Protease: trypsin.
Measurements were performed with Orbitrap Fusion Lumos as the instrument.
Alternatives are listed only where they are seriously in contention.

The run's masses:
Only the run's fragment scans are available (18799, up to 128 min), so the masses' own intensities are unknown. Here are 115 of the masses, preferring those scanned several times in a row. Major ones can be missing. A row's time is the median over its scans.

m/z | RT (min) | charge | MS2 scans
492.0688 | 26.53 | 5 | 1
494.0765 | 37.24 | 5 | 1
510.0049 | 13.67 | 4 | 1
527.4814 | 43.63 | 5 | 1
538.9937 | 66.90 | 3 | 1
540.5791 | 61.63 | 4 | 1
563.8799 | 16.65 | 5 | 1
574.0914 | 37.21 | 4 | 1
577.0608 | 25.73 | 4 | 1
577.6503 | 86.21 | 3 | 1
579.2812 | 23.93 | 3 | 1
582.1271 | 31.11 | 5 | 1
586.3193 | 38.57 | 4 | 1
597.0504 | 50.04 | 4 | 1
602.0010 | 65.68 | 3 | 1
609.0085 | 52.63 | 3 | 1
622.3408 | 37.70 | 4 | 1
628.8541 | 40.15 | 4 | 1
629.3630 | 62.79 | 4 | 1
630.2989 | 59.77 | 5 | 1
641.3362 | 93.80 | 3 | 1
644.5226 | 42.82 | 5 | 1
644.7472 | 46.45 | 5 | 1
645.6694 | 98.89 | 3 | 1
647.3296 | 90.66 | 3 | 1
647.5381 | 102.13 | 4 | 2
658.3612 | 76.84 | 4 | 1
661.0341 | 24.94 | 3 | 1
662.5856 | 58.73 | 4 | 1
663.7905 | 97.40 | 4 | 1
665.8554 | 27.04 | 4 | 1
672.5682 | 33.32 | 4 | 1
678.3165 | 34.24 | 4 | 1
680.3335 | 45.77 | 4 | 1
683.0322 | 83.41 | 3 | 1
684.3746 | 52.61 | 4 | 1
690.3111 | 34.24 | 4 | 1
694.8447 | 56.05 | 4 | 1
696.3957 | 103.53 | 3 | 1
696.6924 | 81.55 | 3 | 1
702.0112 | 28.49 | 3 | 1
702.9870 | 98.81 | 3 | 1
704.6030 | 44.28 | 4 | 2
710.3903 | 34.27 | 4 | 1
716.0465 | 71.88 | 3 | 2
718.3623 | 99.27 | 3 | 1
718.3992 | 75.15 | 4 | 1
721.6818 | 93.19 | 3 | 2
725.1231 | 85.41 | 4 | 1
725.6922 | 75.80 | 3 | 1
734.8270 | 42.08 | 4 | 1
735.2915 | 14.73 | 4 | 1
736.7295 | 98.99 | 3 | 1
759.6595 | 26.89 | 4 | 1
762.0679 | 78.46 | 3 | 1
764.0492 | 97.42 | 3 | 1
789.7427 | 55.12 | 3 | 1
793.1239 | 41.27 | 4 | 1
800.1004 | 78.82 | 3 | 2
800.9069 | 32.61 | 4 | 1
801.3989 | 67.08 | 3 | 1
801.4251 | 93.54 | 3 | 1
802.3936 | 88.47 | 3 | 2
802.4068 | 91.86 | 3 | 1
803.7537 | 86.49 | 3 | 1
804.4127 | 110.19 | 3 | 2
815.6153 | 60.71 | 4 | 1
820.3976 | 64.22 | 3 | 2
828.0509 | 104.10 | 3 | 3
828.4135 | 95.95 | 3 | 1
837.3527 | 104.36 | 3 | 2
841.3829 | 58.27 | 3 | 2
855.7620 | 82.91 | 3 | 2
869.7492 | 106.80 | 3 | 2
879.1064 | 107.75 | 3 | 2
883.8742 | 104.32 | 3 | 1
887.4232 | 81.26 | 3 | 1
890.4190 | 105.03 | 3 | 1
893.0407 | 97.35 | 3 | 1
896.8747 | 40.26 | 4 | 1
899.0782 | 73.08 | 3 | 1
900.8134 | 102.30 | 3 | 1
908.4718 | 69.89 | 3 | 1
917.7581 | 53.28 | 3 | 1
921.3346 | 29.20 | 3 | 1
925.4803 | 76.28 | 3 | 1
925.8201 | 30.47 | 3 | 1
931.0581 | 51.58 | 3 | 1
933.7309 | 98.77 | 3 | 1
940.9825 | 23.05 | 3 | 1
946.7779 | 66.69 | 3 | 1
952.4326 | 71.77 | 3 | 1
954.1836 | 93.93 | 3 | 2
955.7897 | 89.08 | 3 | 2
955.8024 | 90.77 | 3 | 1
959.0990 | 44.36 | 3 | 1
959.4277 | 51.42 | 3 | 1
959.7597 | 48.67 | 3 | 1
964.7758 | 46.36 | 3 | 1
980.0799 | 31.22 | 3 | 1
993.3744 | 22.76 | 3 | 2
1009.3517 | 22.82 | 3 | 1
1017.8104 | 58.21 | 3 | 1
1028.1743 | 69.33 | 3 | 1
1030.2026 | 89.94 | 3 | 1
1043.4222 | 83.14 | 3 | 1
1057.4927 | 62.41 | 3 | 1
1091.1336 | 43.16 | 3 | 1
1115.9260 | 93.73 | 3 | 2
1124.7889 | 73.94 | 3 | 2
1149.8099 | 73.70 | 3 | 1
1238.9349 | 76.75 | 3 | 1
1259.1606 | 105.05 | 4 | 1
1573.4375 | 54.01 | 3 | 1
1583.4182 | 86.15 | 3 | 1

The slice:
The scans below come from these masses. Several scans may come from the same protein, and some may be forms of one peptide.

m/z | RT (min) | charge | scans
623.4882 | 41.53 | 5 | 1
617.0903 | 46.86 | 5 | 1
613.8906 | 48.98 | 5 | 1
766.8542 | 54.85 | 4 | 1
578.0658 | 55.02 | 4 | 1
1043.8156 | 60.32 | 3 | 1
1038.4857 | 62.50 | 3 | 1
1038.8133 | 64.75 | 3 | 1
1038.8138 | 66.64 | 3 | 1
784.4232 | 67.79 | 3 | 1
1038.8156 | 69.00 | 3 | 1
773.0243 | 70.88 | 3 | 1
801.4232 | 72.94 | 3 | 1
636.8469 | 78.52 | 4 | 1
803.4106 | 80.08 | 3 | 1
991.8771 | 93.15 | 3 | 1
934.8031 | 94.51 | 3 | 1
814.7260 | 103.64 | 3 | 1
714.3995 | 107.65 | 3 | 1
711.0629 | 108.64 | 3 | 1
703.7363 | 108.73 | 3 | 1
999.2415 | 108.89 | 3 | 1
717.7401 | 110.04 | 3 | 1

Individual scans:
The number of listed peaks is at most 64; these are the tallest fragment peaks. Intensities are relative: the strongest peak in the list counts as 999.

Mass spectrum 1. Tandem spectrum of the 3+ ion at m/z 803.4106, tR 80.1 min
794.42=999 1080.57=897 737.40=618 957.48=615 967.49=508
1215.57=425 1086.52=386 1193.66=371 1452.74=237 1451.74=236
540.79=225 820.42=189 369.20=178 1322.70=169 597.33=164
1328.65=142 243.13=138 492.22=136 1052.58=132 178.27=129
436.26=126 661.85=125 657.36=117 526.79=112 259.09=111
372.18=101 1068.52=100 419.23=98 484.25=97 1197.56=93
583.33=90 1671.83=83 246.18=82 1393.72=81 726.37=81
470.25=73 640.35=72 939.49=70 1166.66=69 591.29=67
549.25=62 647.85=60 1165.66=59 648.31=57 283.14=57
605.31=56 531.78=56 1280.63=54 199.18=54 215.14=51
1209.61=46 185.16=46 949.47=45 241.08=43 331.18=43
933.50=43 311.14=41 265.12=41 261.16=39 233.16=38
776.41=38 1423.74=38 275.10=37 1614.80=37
Potential peptides:
  TPPKSHNGLPVSC[+57.0215]SENTLSRAR [30%]
Ions assigned: [(949.47, "y17^2+")]

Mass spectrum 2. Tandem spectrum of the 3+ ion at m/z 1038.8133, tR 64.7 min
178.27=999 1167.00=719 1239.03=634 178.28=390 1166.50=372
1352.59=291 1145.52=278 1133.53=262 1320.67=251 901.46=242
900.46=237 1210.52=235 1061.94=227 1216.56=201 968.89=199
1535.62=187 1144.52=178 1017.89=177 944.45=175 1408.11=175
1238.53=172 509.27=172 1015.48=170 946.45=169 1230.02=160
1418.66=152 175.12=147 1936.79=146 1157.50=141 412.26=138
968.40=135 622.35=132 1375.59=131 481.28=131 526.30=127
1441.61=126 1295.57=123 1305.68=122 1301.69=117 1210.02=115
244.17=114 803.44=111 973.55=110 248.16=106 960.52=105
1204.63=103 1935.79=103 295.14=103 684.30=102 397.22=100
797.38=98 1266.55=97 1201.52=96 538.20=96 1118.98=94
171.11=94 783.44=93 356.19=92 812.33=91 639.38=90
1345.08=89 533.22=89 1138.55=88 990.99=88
Potential peptides:
  IGIQNLGSPLWGDDIC[+57.0215]C[+57.0215]AEN[+0.9840]GGNSHSLTK [90%]
Ions assigned: [(1167.00, "y21^2+ iso1"), (1166.50, "y21^2+"), (901.46, "y9 iso1"), (900.46, "y9"), (1210.52, "y22^2+ iso1"), (968.89, "y18^2+ iso1"), (1535.62, "y14"), (1144.52, "y11"), (1238.53, "y23^2+"), (509.27, "b5-NH3"), (1015.48, "y10"), (1230.02, "y23-NH3^2+"), (1936.79, "y18 iso1"), (1157.50, "y21-H2O^2+"), (412.26, "b4"), (968.40, "y18^2+"), (622.35, "b6-NH3"), (1375.59, "y13"), (526.30, "b5"), (1210.02, "y22^2+"), (248.16, "y2"), (1935.79, "y18"), (684.30, "PLWGDD internal"), (397.22, "PLW internal"), (171.11, "b2"), (783.44, "b8"), (356.19, "IQN internal"), (639.38, "b6")]

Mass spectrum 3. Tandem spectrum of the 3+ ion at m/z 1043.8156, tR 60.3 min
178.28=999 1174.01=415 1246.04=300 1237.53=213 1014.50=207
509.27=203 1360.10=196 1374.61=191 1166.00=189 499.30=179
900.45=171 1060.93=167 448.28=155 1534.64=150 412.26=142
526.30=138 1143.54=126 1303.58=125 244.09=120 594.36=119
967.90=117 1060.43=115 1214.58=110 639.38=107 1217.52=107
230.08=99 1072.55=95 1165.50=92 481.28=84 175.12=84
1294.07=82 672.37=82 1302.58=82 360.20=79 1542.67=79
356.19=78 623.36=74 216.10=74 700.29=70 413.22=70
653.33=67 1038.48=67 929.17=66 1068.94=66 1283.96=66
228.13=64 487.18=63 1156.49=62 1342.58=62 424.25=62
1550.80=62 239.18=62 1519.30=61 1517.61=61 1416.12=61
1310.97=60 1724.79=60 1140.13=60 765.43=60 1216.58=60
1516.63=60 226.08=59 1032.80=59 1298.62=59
Relative to scan 2, this peptide measures about 15.01 Da heavier. Recurring here: that scan's b4, b5, b6 and y9. Shifted by that mass, divided by the ion's charge: scan 2's y21^2+ to 1174.01, y22^2+ to 1217.52, y23^2+ to 1246.04.
Potential peptides:
  IGIQNLGSPLW[+15.9949]GDDIC[+57.0215]C[+57.0215]AENGGNSHSLTK [70%]
Ions assigned: [(1174.01, "y21^2+"), (1246.04, "y23^2+"), (1237.53, "y23-NH3^2+"), (1014.50, "y10"), (509.27, "b5-NH3"), (1374.61, "y13"), (1166.00, "y21-NH3^2+ iso1"), (900.45, "y9"), (1060.93, "y19-NH3^2+ iso1"), (448.28, "y4"), (1534.64, "y14"), (412.26, "b4"), (526.30, "b5"), (1143.54, "y11"), (244.09, "EN internal"), (967.90, "y18^2+"), (1060.43, "y19-NH3^2+"), (1214.58, "y12"), (639.38, "b6"), (1217.52, "y22^2+"), (1165.50, "y21-NH3^2+"), (1294.07, "y24-NH3^2+"), (672.37, "y6"), (1302.58, "y24^2+"), (356.19, "IQN internal"), (216.10, "EN-CO internal"), (700.29, "PLW[+15.9949]GDD internal"), (413.22, "y8-H2O^2+"), (1068.94, "y19^2+"), (228.13, "NL internal"), (1517.61, "y14-NH3"), (765.43, "b8-H2O"), (1516.63, "y14-H2O"), (226.08, "EN-H2O internal")]

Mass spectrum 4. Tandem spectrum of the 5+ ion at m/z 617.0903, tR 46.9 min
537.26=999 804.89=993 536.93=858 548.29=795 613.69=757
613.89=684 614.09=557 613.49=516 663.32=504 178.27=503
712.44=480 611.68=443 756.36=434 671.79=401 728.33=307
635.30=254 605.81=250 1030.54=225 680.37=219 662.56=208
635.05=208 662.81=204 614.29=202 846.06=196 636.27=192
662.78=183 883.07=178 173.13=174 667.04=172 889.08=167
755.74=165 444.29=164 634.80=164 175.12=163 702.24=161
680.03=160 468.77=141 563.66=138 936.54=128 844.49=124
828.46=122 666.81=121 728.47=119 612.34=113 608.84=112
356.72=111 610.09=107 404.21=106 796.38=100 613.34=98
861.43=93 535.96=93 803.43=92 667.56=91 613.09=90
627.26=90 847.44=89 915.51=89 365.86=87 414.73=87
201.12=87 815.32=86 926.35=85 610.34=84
Potential peptides:
  QAAFQMQMHESALPWDDHRPQVTW[+15.9949]R [25%]
  QAAFQMQMHESALPWDDH[+15.9949]RPQVTWR [5%]
Ions assigned, assuming the first: [(537.26, "y12^3+ iso1"), (804.89, "y12^2+"), (536.93, "y12^3+"), (548.29, "y8^2+"), (613.69, "parent-NH3^5+"), (613.89, "parent-NH3^5+ iso1"), (614.09, "parent-NH3^5+ iso2"), (613.49, "parent-H2O^5+"), (663.32, "y10^2+"), (756.36, "y11^2+"), (671.79, "b12-H2O^2+"), (728.33, "b13-H2O^2+"), (605.81, "y9^2+"), (614.29, "parent-NH3^5+ iso3"), (846.06, "y20^3+"), (636.27, "b11-H2O^2+"), (173.13, "VT-CO internal"), (175.12, "y1"), (404.21, "y9^3+"), (796.38, "y12-NH3^2+"), (861.43, "y13^2+"), (365.86, "y8^3+"), (201.12, "VT internal")]

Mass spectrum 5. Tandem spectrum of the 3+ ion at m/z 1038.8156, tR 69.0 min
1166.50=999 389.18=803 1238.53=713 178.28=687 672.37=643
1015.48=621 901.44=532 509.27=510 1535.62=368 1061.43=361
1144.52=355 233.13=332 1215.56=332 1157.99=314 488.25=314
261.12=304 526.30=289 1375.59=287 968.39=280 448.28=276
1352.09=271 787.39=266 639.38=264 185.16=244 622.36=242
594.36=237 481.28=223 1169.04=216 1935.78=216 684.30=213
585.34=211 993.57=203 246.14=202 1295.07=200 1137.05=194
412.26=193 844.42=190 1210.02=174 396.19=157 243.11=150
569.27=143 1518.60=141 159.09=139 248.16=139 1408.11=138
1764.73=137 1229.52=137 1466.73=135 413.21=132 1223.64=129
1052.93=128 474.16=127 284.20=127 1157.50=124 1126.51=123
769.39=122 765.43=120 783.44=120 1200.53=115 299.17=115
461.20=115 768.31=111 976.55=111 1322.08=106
Same precursor as scan 2, but 4 min later. A modification may sit on another residue here, which would move the fragments between the two sites. Shared peaks include scan 2's y11, y13, y14, y18, y18^2+, y21^2+, y22^2+ and y23^2+.
Potential peptides:
  IGIQNLGSPLWGDDIC[+57.0215]C[+57.0215]AENGGN[+0.9840]SHSLTK [98%]
Ions assigned: [(1166.50, "y21^2+"), (1238.53, "y23^2+"), (672.37, "y6"), (1015.48, "y10"), (901.44, "y9"), (509.27, "b5-NH3"), (1535.62, "y14"), (1061.43, "y19^2+"), (1144.52, "y11"), (1215.56, "y12"), (1157.99, "y21-NH3^2+"), (526.30, "b5"), (1375.59, "y13"), (968.39, "y18^2+"), (448.28, "y4"), (1352.09, "y25^2+"), (787.39, "y7"), (639.38, "b6"), (622.36, "b6-NH3"), (1935.78, "y18"), (684.30, "PLWGDD internal"), (585.34, "y5"), (993.57, "b10"), (1295.07, "y24^2+"), (412.26, "b4"), (844.42, "y8"), (1210.02, "y22^2+"), (243.11, "QN internal"), (569.27, "PLWGD internal"), (1518.60, "y14-NH3"), (159.09, "Imm-W"), (248.16, "y2"), (1229.52, "y23-H2O^2+"), (1466.73, "b14"), (413.21, "GIQN internal"), (1052.93, "y19-NH3^2+"), (474.16, "WGDD internal"), (284.20, "b3"), (1157.50, "y21-H2O^2+"), (1126.51, "y11-H2O"), (769.39, "y7-H2O"), (765.43, "b8-H2O"), (783.44, "b8"), (299.17, "GIQ internal"), (768.31, "y14^2+"), (976.55, "b10-NH3")]

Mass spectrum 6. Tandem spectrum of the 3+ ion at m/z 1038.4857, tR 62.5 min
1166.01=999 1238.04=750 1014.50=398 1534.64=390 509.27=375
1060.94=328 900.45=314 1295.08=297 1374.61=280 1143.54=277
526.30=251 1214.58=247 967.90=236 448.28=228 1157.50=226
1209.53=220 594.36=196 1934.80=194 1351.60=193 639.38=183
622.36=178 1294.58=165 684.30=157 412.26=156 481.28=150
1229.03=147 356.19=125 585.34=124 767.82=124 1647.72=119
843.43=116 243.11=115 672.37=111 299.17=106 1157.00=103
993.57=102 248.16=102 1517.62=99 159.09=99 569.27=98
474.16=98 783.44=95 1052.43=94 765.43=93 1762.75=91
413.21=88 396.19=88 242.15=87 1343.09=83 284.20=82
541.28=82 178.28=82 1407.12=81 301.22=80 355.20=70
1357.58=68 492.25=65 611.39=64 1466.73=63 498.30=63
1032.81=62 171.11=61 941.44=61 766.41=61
Relative to scan 2, the neutral mass is about 0.98 Da lighter. The peaks in common include that scan's b2, b4, b5, b6, b8, y2 and y9. Shifted by that mass: scan 2's y10 to 1014.50, y11 to 1143.54, y13 to 1374.61, y14 to 1534.64, y18 to 1934.80.
Potential peptides:
  IGIQNLGSPLWGDDIC[+57.0215]C[+57.0215]AENGGNSHSLTK [99%]
Ions assigned: [(1166.01, "y21^2+"), (1238.04, "y23^2+"), (1014.50, "y10"), (1534.64, "y14"), (509.27, "b5-NH3"), (1060.94, "y19^2+"), (900.45, "y9"), (1295.08, "y24^2+ iso1"), (1374.61, "y13"), (1143.54, "y11"), (526.30, "b5"), (1214.58, "y12"), (967.90, "y18^2+"), (448.28, "y4"), (1157.50, "y21-NH3^2+"), (1209.53, "y22^2+"), (1934.80, "y18"), (1351.60, "y25^2+"), (639.38, "b6"), (622.36, "b6-NH3"), (1294.58, "y24^2+"), (684.30, "PLWGDD internal"), (412.26, "b4"), (1229.03, "y23-H2O^2+"), (356.19, "IQN internal"), (585.34, "y5"), (767.82, "y14^2+"), (1647.72, "y15"), (843.43, "y8"), (243.11, "QN internal"), (672.37, "y6"), (299.17, "GIQ internal"), (1157.00, "y21-H2O^2+"), (993.57, "b10"), (248.16, "y2"), (1517.62, "y14-NH3"), (159.09, "Imm-W"), (569.27, "PLWGD internal"), (474.16, "WGDD internal"), (783.44, "b8"), (1052.43, "y19-NH3^2+"), (765.43, "b8-H2O"), (1762.75, "y16"), (413.21, "y8-H2O^2+"), (242.15, "IQ internal"), (1343.09, "y25-NH3^2+"), (284.20, "b3"), (1407.12, "y26-NH3^2+"), (355.20, "LGSP internal"), (1357.58, "y13-NH3"), (611.39, "a6"), (1466.73, "b14"), (498.30, "a5"), (1032.81, "parent-NH3^3+"), (171.11, "b2"), (766.41, "b8-NH3")]

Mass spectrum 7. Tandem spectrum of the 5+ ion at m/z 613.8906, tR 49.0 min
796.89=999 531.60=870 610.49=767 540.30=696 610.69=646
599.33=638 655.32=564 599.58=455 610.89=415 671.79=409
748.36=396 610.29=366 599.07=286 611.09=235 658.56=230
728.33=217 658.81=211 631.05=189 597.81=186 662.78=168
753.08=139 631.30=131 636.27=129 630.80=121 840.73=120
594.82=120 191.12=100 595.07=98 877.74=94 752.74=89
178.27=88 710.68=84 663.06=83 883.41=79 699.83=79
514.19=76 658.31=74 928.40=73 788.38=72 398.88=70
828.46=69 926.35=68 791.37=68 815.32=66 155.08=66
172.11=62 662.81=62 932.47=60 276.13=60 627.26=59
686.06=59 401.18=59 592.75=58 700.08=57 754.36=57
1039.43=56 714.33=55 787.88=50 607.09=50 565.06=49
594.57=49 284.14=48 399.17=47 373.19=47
Potential peptides:
  QAAFQMQMHESALPWDDHRPQVTWR [90%]
Ions assigned: [(796.89, "y12^2+"), (531.60, "y12^3+"), (610.49, "parent-NH3^5+"), (540.30, "y8^2+"), (610.69, "parent-NH3^5+ iso1"), (655.32, "y10^2+"), (610.89, "parent-NH3^5+ iso2"), (671.79, "b12-H2O^2+"), (748.36, "y11^2+"), (610.29, "parent-H2O^5+"), (611.09, "parent-NH3^5+ iso3"), (728.33, "b13-H2O^2+"), (597.81, "y9^2+"), (636.27, "b11-H2O^2+"), (840.73, "y20^3+"), (710.68, "y17^3+"), (883.41, "y21^3+"), (514.19, "PWDD internal"), (788.38, "y12-NH3^2+"), (398.88, "y9^3+"), (172.11, "a2"), (932.47, "y15^2+"), (276.13, "FQ internal"), (401.18, "b4-NH3"), (592.75, "b10-H2O^2+"), (754.36, "y18^3+"), (787.88, "y12-H2O^2+"), (284.14, "PW internal"), (399.17, "PWD internal")]

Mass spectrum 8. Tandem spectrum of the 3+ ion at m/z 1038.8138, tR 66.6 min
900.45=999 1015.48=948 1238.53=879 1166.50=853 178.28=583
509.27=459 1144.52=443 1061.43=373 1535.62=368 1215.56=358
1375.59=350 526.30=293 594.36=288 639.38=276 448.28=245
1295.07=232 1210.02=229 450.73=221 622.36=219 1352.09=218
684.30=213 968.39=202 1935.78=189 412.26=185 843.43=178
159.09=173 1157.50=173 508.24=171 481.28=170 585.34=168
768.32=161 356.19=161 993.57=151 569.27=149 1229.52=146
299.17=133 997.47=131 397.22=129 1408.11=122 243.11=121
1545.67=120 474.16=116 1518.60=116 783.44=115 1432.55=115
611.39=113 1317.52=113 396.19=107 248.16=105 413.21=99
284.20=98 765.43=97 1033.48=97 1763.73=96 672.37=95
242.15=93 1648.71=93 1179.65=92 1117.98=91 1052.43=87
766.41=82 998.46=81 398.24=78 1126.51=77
Same precursor as scan 2, but 2 min later. The peaks in common include scan 2's y11, y13, y14, y18, y18^2+, y21^2+, y22^2+ and y23^2+.
Potential peptides:
  IGIQNLGSPLWGDDIC[+57.0215]C[+57.0215]AEN[+0.9840]GGNSHSLTK [99%]
Ions assigned: [(900.45, "y9"), (1015.48, "y10"), (1238.53, "y23^2+"), (1166.50, "y21^2+"), (509.27, "b5-NH3"), (1144.52, "y11"), (1061.43, "y19^2+"), (1535.62, "y14"), (1215.56, "y12"), (1375.59, "y13"), (526.30, "b5"), (639.38, "b6"), (448.28, "y4"), (1295.07, "y24^2+"), (1210.02, "y22^2+"), (450.73, "y9^2+"), (622.36, "b6-NH3"), (1352.09, "y25^2+"), (684.30, "PLWGDD internal"), (968.39, "y18^2+"), (1935.78, "y18"), (412.26, "b4"), (843.43, "y8"), (159.09, "Imm-W"), (1157.50, "y21-H2O^2+"), (508.24, "y10^2+"), (585.34, "y5"), (768.32, "y14^2+"), (356.19, "IQN internal"), (993.57, "b10"), (569.27, "PLWGD internal"), (1229.52, "y23-H2O^2+"), (299.17, "GIQ internal"), (997.47, "y10-H2O"), (397.22, "PLW internal"), (243.11, "QN internal"), (474.16, "WGDD internal"), (1518.60, "y14-NH3"), (783.44, "b8"), (611.39, "a6"), (248.16, "y2"), (413.21, "y8-H2O^2+"), (284.20, "b3"), (765.43, "b8-H2O"), (1763.73, "y16"), (672.37, "y6"), (242.15, "IQ internal"), (1648.71, "y15"), (1179.65, "b11"), (1117.98, "y20^2+"), (1052.43, "y19-H2O^2+"), (766.41, "b8-NH3"), (998.46, "y10-NH3"), (1126.51, "y11-H2O")]

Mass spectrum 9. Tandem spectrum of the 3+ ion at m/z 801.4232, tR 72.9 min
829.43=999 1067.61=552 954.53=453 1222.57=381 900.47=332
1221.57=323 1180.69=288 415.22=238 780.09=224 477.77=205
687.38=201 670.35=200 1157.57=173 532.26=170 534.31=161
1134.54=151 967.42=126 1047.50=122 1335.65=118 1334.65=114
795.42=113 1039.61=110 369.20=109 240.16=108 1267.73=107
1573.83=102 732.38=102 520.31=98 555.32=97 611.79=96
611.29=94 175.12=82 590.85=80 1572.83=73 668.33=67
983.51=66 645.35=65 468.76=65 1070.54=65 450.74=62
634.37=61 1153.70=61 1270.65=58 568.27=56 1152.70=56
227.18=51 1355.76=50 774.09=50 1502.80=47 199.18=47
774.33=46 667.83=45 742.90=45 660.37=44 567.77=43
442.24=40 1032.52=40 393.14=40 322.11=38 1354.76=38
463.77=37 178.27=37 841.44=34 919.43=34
Potential peptides: no confident match

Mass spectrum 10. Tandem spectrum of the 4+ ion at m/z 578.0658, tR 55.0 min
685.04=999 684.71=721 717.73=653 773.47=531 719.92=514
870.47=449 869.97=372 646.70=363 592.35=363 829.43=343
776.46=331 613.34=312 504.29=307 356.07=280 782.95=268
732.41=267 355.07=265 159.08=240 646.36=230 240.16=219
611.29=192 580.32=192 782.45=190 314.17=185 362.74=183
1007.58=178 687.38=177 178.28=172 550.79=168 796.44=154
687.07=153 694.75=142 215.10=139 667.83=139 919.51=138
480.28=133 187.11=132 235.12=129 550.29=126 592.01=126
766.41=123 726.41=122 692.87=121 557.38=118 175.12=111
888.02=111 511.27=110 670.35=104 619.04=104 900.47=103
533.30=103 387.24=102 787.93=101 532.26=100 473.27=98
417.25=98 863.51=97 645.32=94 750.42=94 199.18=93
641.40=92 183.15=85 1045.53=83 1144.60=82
Potential peptides:
  SAVDVVFQAQKEPHPLQFLR [99%]
Ions assigned: [(685.04, "y17^3+ iso1"), (684.71, "y17^3+"), (717.73, "y18^3+"), (773.47, "y6"), (870.47, "y14^2+ iso1"), (869.97, "y14^2+"), (646.70, "y16^3+ iso1"), (613.34, "y15^3+"), (504.29, "y8^2+"), (732.41, "y12^2+"), (159.08, "b2"), (646.36, "y16^3+"), (580.32, "y14^3+"), (314.17, "VDV internal"), (1007.58, "y8"), (796.44, "y13^2+"), (919.51, "y15^2+"), (175.12, "y1"), (387.24, "y6^2+"), (787.93, "y13-NH3^2+"), (1045.53, "b10")]

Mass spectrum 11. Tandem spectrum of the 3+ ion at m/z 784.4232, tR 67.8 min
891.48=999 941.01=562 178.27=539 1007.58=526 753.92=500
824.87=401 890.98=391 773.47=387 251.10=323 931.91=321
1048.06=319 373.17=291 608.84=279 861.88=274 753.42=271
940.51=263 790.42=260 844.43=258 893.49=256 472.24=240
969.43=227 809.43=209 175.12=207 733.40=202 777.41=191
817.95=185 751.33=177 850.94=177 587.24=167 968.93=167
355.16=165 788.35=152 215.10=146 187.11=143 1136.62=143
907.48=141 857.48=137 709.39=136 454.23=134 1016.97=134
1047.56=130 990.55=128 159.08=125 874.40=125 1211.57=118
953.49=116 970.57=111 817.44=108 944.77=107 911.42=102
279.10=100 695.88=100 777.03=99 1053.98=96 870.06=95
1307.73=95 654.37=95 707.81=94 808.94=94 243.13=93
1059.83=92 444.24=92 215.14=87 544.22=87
Against scan 10, this peptide measures about 42.01 Da heavier. The peaks in common include that scan's b2, y1, y6 and y8. Moved by the same mass, divided by the ion's charge: that scan's y12^2+ to 753.42, y13^2+ to 817.44, y14^2+ to 890.98, y15^2+ to 940.51.
Potential peptides:
  SAVDVVFQAQK[+42.0106]EPHPLQFLR [85%]
Ions assigned: [(941.01, "y15^2+ iso1"), (1007.58, "y8"), (890.98, "y14^2+"), (773.47, "y6"), (1048.06, "y17^2+ iso1"), (373.17, "b4"), (753.42, "y12^2+"), (940.51, "y15^2+"), (472.24, "b5"), (175.12, "y1"), (817.95, "y13^2+ iso1"), (355.16, "b4-H2O"), (1136.62, "y9"), (709.39, "y11-NH3^2+"), (454.23, "b5-H2O"), (1047.56, "y17^2+"), (990.55, "y8-NH3"), (159.08, "b2"), (817.44, "y13^2+"), (808.94, "y13-NH3^2+"), (444.24, "a5")]

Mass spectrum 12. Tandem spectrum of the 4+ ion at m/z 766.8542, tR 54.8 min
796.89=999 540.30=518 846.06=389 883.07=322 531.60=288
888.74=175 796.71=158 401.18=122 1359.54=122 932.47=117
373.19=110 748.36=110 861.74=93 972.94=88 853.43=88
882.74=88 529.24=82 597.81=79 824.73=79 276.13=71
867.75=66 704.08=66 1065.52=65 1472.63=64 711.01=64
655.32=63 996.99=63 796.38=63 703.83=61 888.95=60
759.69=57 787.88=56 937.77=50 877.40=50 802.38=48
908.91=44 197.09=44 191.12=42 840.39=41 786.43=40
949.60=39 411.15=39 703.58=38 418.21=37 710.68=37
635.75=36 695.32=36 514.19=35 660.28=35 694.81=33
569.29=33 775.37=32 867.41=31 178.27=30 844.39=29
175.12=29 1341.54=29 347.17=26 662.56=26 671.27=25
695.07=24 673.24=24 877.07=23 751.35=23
Against scan 7, the neutral mass is about 1.03 Da lighter. The peaks in common include that scan's y8^2+, y9^2+, y10^2+, y11^2+, y12^2+, y12^3+, y15^2+ and y17^3+.
Potential peptides:
  [-17.0265]-QAAFQMQM[+15.9949]HESALPWDDHRPQVTWR [90%]
  [-17.0265]-QAAFQM[+15.9949]QMHESALPWDDHRPQVTWR [10%]
Ions assigned, assuming the first: [(796.89, "y12^2+"), (540.30, "y8^2+"), (846.06, "y20^3+"), (531.60, "y12^3+"), (888.74, "y21^3+"), (401.18, "b4"), (1359.54, "b12"), (932.47, "y15^2+"), (373.19, "a4"), (748.36, "y11^2+"), (853.43, "y13^2+"), (529.24, "b5"), (597.81, "y9^2+"), (276.13, "FQ internal"), (704.08, "y22^4+ iso2"), (1065.52, "y17^2+"), (1472.63, "b13"), (711.01, "y17^3+ iso1"), (655.32, "y10^2+"), (996.99, "y16^2+"), (703.83, "y22^4+ iso1"), (888.95, "y14^2+"), (759.69, "y18^3+"), (787.88, "y12-H2O^2+"), (937.77, "y22^3+"), (802.38, "y19^3+"), (786.43, "y6"), (703.58, "y22^4+"), (418.21, "AAFQ internal"), (710.68, "y17^3+"), (635.75, "b11-H2O^2+"), (514.19, "PWDD internal"), (660.28, "b6"), (569.29, "y13^3+"), (175.12, "y1"), (1341.54, "b12-H2O"), (347.17, "AFQ internal"), (671.27, "b12-H2O^2+")]

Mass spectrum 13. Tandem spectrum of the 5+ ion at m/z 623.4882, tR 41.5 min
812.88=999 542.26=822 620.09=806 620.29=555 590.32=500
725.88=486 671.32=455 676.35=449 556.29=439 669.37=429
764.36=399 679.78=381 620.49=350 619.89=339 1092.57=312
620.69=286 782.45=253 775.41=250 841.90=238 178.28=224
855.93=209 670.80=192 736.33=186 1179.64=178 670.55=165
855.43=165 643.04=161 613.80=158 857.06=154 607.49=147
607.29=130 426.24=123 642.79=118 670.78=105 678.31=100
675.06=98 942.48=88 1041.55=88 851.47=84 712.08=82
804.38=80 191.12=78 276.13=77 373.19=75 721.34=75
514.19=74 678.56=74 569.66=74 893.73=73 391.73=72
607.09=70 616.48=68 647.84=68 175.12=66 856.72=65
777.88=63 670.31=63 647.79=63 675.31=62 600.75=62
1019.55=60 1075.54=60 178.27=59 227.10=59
Potential peptides:
  QAAFQM[+15.9949]QMHESALPWDDHRPQVTW[+31.9898]R [20%]
  QAAFQMQM[+15.9949]HESALPWDDHRPQVTW[+31.9898]R [15%]
Ions assigned, assuming the first: [(812.88, "y12^2+"), (542.26, "y12^3+"), (620.09, "parent-NH3^5+"), (620.29, "parent-NH3^5+ iso1"), (671.32, "y10^2+"), (556.29, "y8^2+"), (764.36, "y11^2+"), (679.78, "b12-H2O^2+"), (620.49, "parent-NH3^5+ iso2"), (619.89, "parent-H2O^5+"), (620.69, "parent-NH3^5+ iso3"), (736.33, "b13-H2O^2+"), (613.80, "y9^2+"), (857.06, "y20^3+ iso1"), (804.38, "y12-NH3^2+"), (721.34, "y17^3+"), (514.19, "PWDD internal"), (175.12, "y1"), (856.72, "y20^3+"), (600.75, "b10-H2O^2+")]

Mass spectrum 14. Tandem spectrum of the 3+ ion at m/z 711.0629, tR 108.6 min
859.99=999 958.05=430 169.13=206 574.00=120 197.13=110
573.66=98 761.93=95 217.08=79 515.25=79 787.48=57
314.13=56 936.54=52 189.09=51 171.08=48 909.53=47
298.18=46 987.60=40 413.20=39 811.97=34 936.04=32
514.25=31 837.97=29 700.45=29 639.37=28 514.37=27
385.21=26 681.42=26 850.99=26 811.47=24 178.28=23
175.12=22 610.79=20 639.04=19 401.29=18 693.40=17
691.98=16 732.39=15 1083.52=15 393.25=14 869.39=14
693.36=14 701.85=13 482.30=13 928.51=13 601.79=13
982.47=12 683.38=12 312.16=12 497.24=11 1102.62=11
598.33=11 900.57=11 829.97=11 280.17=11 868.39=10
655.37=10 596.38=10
Potential peptides:
  TDPVPVTIALDSLSWLLLR with a sodium ion in place of a proton (+21.982 Da); the site is not settled [90%]
Ions assigned: [(859.99, "y15^2+"), (958.05, "y17^2+"), (169.13, "PV-CO internal"), (197.13, "PV internal"), (761.93, "y13^2+"), (217.08, "b2"), (787.48, "y6"), (314.13, "b3"), (189.09, "a2"), (909.53, "y16^2+"), (298.18, "PVT internal"), (987.60, "y8"), (413.20, "b4"), (811.97, "y14^2+ iso1"), (700.45, "y5"), (639.37, "y17^3+ iso1"), (514.37, "y4"), (385.21, "a4"), (850.99, "y15-H2O^2+"), (811.47, "y14^2+"), (175.12, "y1"), (639.04, "y17^3+"), (401.29, "y3"), (393.25, "PVPV internal"), (482.30, "PVTIA internal"), (312.16, "DPV internal"), (900.57, "y7"), (280.17, "PVT-H2O internal")]

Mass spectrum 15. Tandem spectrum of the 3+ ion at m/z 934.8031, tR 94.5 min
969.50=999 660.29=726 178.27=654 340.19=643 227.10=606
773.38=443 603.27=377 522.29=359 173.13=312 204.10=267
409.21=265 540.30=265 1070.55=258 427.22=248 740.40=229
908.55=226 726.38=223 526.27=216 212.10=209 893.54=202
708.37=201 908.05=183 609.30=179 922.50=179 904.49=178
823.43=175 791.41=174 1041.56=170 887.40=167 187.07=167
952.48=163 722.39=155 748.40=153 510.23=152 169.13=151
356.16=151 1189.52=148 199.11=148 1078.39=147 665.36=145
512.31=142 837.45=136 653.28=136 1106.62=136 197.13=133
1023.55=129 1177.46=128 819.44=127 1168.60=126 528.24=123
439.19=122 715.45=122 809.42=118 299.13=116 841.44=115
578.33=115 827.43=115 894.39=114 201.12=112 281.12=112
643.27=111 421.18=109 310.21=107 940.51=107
Potential peptides:
  SLPEIWTLTYQQNSATPVLGPNSTAN [99%]
Ions assigned: [(969.50, "y10"), (660.29, "y7"), (340.19, "LPE internal"), (227.10, "PE internal"), (773.38, "y8"), (603.27, "y6"), (522.29, "b5-H2O"), (173.13, "a2"), (204.10, "y2"), (409.21, "b4-H2O"), (540.30, "b5"), (1070.55, "y11"), (427.22, "b4"), (740.40, "PEIWTL internal"), (726.38, "b6"), (526.27, "PEIW internal"), (212.10, "PN internal"), (708.37, "b6-H2O"), (922.50, "b8-H2O"), (1041.56, "b9"), (187.07, "y2-NH3"), (952.48, "y10-NH3"), (169.13, "PV-CO internal"), (356.16, "GPNS internal"), (199.11, "TP internal"), (512.31, "a5"), (197.13, "PV internal"), (1023.55, "b9-H2O"), (809.42, "b7-H2O"), (299.13, "PNS internal"), (578.33, "PVLGPN internal"), (827.43, "b7"), (201.12, "b2"), (281.12, "PNS-H2O internal"), (643.27, "y7-NH3"), (310.21, "PVL internal"), (940.51, "b8")]

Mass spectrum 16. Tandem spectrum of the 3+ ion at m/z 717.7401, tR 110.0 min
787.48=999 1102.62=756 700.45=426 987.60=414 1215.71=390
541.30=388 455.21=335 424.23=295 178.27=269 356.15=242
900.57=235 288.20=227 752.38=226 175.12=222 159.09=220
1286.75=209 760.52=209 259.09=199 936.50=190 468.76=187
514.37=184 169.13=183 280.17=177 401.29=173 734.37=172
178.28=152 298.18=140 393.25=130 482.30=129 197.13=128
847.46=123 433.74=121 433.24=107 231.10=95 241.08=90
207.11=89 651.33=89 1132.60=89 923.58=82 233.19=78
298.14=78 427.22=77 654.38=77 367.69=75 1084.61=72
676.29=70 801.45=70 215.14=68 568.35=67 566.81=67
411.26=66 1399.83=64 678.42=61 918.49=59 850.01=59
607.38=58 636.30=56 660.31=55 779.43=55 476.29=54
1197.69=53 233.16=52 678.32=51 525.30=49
Potential peptides:
  [+42.0106]-TDPVPVTIALDSLSWLLLR [40%]
Ions assigned: [(787.48, "y6"), (1102.62, "y9"), (700.45, "y5"), (987.60, "y8"), (1215.71, "y10"), (455.21, "b4"), (356.15, "b3"), (900.57, "y7"), (288.20, "y2"), (752.38, "b7"), (175.12, "y1"), (159.09, "Imm-W"), (1286.75, "y11"), (259.09, "b2"), (936.50, "b9"), (514.37, "y4"), (169.13, "PV-CO internal"), (280.17, "PVT-H2O internal"), (401.29, "y3"), (734.37, "b7-H2O"), (298.18, "PVT internal"), (393.25, "PVPV internal"), (482.30, "PVTIA internal"), (197.13, "PV internal"), (847.46, "b8-H2O"), (231.10, "a2"), (241.08, "b2-H2O"), (651.33, "b6"), (427.22, "a4"), (1084.61, "y9-H2O"), (215.14, "TI internal"), (411.26, "PVTI internal"), (1399.83, "y12"), (918.49, "b9-H2O"), (607.38, "PVPVTI internal"), (1197.69, "y10-H2O")]

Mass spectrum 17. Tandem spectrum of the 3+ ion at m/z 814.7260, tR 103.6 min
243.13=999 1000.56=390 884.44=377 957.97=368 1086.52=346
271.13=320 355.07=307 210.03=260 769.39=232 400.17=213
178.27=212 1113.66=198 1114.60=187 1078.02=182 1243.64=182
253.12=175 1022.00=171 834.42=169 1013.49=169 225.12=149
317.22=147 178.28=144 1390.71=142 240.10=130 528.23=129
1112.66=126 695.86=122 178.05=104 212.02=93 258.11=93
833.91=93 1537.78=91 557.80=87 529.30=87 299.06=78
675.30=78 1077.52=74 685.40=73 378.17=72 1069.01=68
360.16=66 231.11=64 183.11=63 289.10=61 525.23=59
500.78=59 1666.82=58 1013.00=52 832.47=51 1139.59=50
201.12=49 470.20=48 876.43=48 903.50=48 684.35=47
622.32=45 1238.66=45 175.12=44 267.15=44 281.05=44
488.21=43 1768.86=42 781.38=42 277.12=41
Potential peptides:
  [+42.0106]-DIEQFTEFFENPAFRPDGLK [80%]
Ions assigned: [(243.13, "a2"), (1000.56, "y9"), (884.44, "y15^2+"), (957.97, "y16^2+"), (1086.52, "y18^2+"), (271.13, "b2"), (769.39, "y13^2+"), (400.17, "b3"), (1114.60, "y10"), (1078.02, "y18-NH3^2+"), (1243.64, "y11"), (253.12, "b2-H2O"), (1022.00, "y17^2+"), (834.42, "y14^2+ iso1"), (1013.49, "y17-NH3^2+"), (317.22, "y3"), (1390.71, "y12"), (240.10, "EQ-H2O internal"), (528.23, "b4"), (695.86, "y12^2+"), (258.11, "EQ internal"), (833.91, "y14^2+"), (1537.78, "y13"), (557.80, "y10^2+"), (529.30, "y5"), (675.30, "b5"), (1077.52, "y18-H2O^2+"), (685.40, "y6"), (378.17, "FTE internal"), (360.16, "FTE-H2O internal"), (525.23, "FTEF internal"), (500.78, "y9^2+"), (1666.82, "y14"), (1013.00, "y17-H2O^2+"), (832.47, "y7"), (903.50, "y8"), (684.35, "PAFRPD internal"), (622.32, "y11^2+"), (488.21, "FENP internal"), (277.12, "EF internal")]

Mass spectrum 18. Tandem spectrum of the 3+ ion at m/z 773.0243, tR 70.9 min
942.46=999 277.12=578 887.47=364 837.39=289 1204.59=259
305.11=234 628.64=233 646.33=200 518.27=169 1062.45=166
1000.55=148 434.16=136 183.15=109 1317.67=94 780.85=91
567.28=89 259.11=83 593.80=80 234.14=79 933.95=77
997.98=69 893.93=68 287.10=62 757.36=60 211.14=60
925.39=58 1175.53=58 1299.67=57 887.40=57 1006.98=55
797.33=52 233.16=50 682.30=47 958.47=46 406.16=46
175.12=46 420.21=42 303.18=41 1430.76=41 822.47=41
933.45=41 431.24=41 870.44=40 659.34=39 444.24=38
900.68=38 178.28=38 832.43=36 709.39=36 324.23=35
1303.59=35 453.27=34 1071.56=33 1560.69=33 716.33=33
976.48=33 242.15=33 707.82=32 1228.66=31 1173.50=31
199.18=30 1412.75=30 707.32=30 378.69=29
Potential peptides:
  [+42.0106]-DFEPILEQQIHQDDFGESK [80%]
Ions assigned: [(942.46, "y16^2+"), (277.12, "a2"), (837.39, "y14^2+"), (305.11, "b2"), (628.64, "y16^3+"), (1062.45, "y9"), (434.16, "b3"), (183.15, "PI-CO internal"), (780.85, "y13^2+"), (567.28, "y5"), (234.14, "y2"), (933.95, "y16-NH3^2+"), (997.98, "y17-H2O^2+"), (893.93, "y15^2+"), (287.10, "b2-H2O"), (211.14, "PI internal"), (925.39, "y8"), (1175.53, "y10"), (1006.98, "y17^2+"), (797.33, "y7"), (682.30, "y6"), (406.16, "a3"), (420.21, "y4"), (933.45, "y16-H2O^2+"), (709.39, "PILEQQ internal"), (324.23, "PIL internal"), (1303.59, "y11"), (453.27, "EPIL internal"), (1560.69, "y13"), (716.33, "y12^2+"), (242.15, "QI internal"), (707.82, "y12-NH3^2+"), (707.32, "y12-H2O^2+")]

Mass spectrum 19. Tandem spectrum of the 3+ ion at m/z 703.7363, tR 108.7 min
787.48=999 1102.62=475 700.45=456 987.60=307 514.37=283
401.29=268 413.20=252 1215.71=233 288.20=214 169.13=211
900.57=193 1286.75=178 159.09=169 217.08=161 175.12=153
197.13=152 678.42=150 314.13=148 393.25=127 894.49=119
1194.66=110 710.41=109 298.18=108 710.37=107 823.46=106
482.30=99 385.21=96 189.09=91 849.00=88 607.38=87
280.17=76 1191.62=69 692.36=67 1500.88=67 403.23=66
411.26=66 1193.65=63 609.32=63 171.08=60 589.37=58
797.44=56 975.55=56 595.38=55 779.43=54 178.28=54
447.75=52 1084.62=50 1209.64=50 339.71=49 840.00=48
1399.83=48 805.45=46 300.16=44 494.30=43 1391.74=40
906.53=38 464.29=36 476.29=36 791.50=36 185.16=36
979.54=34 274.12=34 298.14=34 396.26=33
Compared with scan 14, this peptide measures about 21.98 Da lighter. Recurring here: that scan's b4, y1, y3, y4, y5, y6, y7 and y8. Shifted by that mass, divided by the ion's charge: scan 14's y15^2+ to 849.00.
Potential peptides:
  TDPVPVTIALDSLSWLLLR [99%]
Ions assigned: [(787.48, "y6"), (1102.62, "y9"), (700.45, "y5"), (987.60, "y8"), (514.37, "y4"), (401.29, "y3"), (413.20, "b4"), (1215.71, "y10"), (288.20, "y2"), (169.13, "PV-CO internal"), (900.57, "y7"), (1286.75, "y11"), (159.09, "Imm-W"), (217.08, "b2"), (175.12, "y1"), (197.13, "PV internal"), (314.13, "b3"), (393.25, "PVPV internal"), (894.49, "b9"), (298.18, "PVT internal"), (710.37, "b7"), (823.46, "b8"), (482.30, "PVTIA internal"), (385.21, "a4"), (189.09, "a2"), (849.00, "y15^2+"), (607.38, "PVPVTI internal"), (280.17, "PVT-H2O internal"), (1191.62, "b12-H2O"), (692.36, "b7-H2O"), (1500.88, "y13"), (411.26, "PVTI internal"), (609.32, "b6"), (595.38, "PVTIAL internal"), (1084.62, "y9-H2O"), (1209.64, "b12"), (840.00, "y15-H2O^2+"), (1399.83, "y12"), (805.45, "b8-H2O"), (300.16, "ALD internal"), (494.30, "y8^2+"), (1391.74, "b14-H2O"), (274.12, "SW internal")]

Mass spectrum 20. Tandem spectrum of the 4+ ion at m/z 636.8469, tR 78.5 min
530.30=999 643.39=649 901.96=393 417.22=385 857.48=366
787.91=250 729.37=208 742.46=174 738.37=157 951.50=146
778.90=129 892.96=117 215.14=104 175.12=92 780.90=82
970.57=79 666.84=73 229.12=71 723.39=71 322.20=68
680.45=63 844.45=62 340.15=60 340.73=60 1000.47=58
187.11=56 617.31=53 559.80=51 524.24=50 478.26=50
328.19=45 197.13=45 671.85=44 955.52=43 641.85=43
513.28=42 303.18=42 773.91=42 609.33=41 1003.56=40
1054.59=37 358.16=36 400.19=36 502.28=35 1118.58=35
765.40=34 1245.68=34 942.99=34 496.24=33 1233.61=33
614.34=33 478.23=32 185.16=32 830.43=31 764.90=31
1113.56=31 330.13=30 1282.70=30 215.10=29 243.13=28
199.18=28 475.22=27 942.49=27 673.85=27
Potential peptides:
  ELIIGDRQTGKTAM[+15.9949]AIDAIINQR at M+1 [90%]
Ions assigned: [(530.30, "y4"), (643.39, "y5"), (417.22, "y3"), (215.14, "a2"), (175.12, "y1"), (229.12, "ID internal"), (322.20, "y5^2+"), (513.28, "y4-NH3"), (303.18, "y2"), (400.19, "y3-NH3"), (243.13, "b2")]

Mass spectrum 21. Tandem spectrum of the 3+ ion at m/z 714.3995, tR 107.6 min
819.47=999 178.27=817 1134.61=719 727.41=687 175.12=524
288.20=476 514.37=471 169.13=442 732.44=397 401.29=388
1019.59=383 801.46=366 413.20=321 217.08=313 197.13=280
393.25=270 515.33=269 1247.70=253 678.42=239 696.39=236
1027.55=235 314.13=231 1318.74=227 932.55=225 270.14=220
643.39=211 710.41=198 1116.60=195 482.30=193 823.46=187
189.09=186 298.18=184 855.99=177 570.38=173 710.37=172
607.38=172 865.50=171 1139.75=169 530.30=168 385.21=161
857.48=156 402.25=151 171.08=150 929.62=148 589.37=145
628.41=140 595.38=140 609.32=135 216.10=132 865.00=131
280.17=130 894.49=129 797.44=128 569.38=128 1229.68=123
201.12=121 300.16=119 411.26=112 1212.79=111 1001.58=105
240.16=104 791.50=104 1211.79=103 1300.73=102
Against scan 19, the neutral mass is about 31.99 Da heavier. Shared peaks include that scan's b6, b7, b8, b9, y1, y2, y3 and y4. Moved by the same mass: that scan's y5 to 732.44, y6 to 819.47, y7 to 932.55, y8 to 1019.59, y9 to 1134.61.
Potential peptides:
  TDPVPVTIALDSLSW[+31.9898]LLLR [90%]
Ions assigned: [(819.47, "y6"), (1134.61, "y9"), (175.12, "y1"), (288.20, "y2"), (514.37, "y4"), (169.13, "PV-CO internal"), (732.44, "y5"), (401.29, "y3"), (1019.59, "y8"), (801.46, "y6-H2O"), (413.20, "b4"), (217.08, "b2"), (197.13, "PV internal"), (393.25, "PVPV internal"), (1247.70, "y10"), (314.13, "b3"), (1318.74, "y11"), (932.55, "y7"), (1116.60, "y9-H2O"), (482.30, "PVTIA internal"), (823.46, "b8"), (189.09, "a2"), (298.18, "PVT internal"), (855.99, "y15-H2O^2+"), (710.37, "b7"), (607.38, "PVPVTI internal"), (865.50, "y15^2+ iso1"), (385.21, "a4"), (595.38, "PVTIAL internal"), (609.32, "b6"), (865.00, "y15^2+"), (280.17, "PVT-H2O internal"), (894.49, "b9"), (1229.68, "y10-H2O"), (201.12, "VT internal"), (300.16, "ALD internal"), (411.26, "PVTI internal"), (1001.58, "y8-H2O"), (1300.73, "y11-H2O")]

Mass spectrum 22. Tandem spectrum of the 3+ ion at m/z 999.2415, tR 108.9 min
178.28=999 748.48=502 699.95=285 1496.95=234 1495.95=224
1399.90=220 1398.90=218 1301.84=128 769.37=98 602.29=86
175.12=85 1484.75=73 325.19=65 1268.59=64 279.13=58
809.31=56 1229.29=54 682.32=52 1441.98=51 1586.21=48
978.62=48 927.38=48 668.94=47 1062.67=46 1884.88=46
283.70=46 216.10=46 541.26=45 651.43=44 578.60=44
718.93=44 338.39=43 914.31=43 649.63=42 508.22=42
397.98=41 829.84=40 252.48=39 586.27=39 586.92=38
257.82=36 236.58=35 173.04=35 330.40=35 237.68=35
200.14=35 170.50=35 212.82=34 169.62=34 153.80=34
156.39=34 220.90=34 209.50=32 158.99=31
Potential peptides: unassigned

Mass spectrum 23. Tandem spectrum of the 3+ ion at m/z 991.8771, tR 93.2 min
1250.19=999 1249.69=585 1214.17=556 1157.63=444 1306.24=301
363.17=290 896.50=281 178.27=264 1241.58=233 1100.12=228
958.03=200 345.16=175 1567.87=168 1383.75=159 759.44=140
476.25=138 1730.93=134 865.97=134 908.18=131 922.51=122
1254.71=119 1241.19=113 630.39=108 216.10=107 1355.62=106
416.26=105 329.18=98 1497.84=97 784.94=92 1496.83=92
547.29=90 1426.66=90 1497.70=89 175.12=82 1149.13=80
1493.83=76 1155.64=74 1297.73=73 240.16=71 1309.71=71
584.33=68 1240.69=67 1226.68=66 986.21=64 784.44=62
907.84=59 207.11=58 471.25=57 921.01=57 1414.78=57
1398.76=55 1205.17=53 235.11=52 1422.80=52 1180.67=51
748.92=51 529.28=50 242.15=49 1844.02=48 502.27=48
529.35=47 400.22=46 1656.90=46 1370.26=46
Potential peptides: unassigned

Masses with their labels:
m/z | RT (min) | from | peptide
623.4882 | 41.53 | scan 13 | QAAFQM[+15.9949]QMHESALPWDDHRPQVTW[+31.9898]R (only a guess)
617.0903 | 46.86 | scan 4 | QAAFQMQMHESALPWDDHRPQVTW[+15.9949]R (only a guess)
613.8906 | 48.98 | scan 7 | QAAFQMQMHESALPWDDHRPQVTWR
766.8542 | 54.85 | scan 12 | [-17.0265]-QAAFQMQM[+15.9949]HESALPWDDHRPQVTWR (site uncertain)
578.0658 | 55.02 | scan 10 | SAVDVVFQAQKEPHPLQFLR
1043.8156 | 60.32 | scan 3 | IGIQNLGSPLW[+15.9949]GDDIC[+57.0215]C[+57.0215]AENGGNSHSLTK (uncertain)
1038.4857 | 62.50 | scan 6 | IGIQNLGSPLWGDDIC[+57.0215]C[+57.0215]AENGGNSHSLTK
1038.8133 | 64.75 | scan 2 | IGIQNLGSPLWGDDIC[+57.0215]C[+57.0215]AEN[+0.9840]GGNSHSLTK
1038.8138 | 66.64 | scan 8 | IGIQNLGSPLWGDDIC[+57.0215]C[+57.0215]AEN[+0.9840]GGNSHSLTK
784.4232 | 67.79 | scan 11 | SAVDVVFQAQK[+42.0106]EPHPLQFLR
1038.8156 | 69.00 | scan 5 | IGIQNLGSPLWGDDIC[+57.0215]C[+57.0215]AENGGN[+0.9840]SHSLTK
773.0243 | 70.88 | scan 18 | [+42.0106]-DFEPILEQQIHQDDFGESK (uncertain)
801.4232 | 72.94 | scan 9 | unassigned
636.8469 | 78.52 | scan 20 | ELIIGDRQTGKTAM[+15.9949]AIDAIINQR at M+1
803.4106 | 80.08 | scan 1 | TPPKSHNGLPVSC[+57.0215]SENTLSRAR (only a guess)
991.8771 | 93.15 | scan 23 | unassigned
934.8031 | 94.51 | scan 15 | SLPEIWTLTYQQNSATPVLGPNSTAN
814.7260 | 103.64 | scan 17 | [+42.0106]-DIEQFTEFFENPAFRPDGLK (uncertain)
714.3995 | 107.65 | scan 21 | TDPVPVTIALDSLSW[+31.9898]LLLR
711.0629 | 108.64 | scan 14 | TDPVPVTIALDSLSWLLLR and a sodium ion in place of a proton (+21.982 Da), position not fixed by the fragments
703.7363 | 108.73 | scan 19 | TDPVPVTIALDSLSWLLLR
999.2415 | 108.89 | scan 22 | unassigned
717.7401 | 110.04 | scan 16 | [+42.0106]-TDPVPVTIALDSLSWLLLR (only a guess)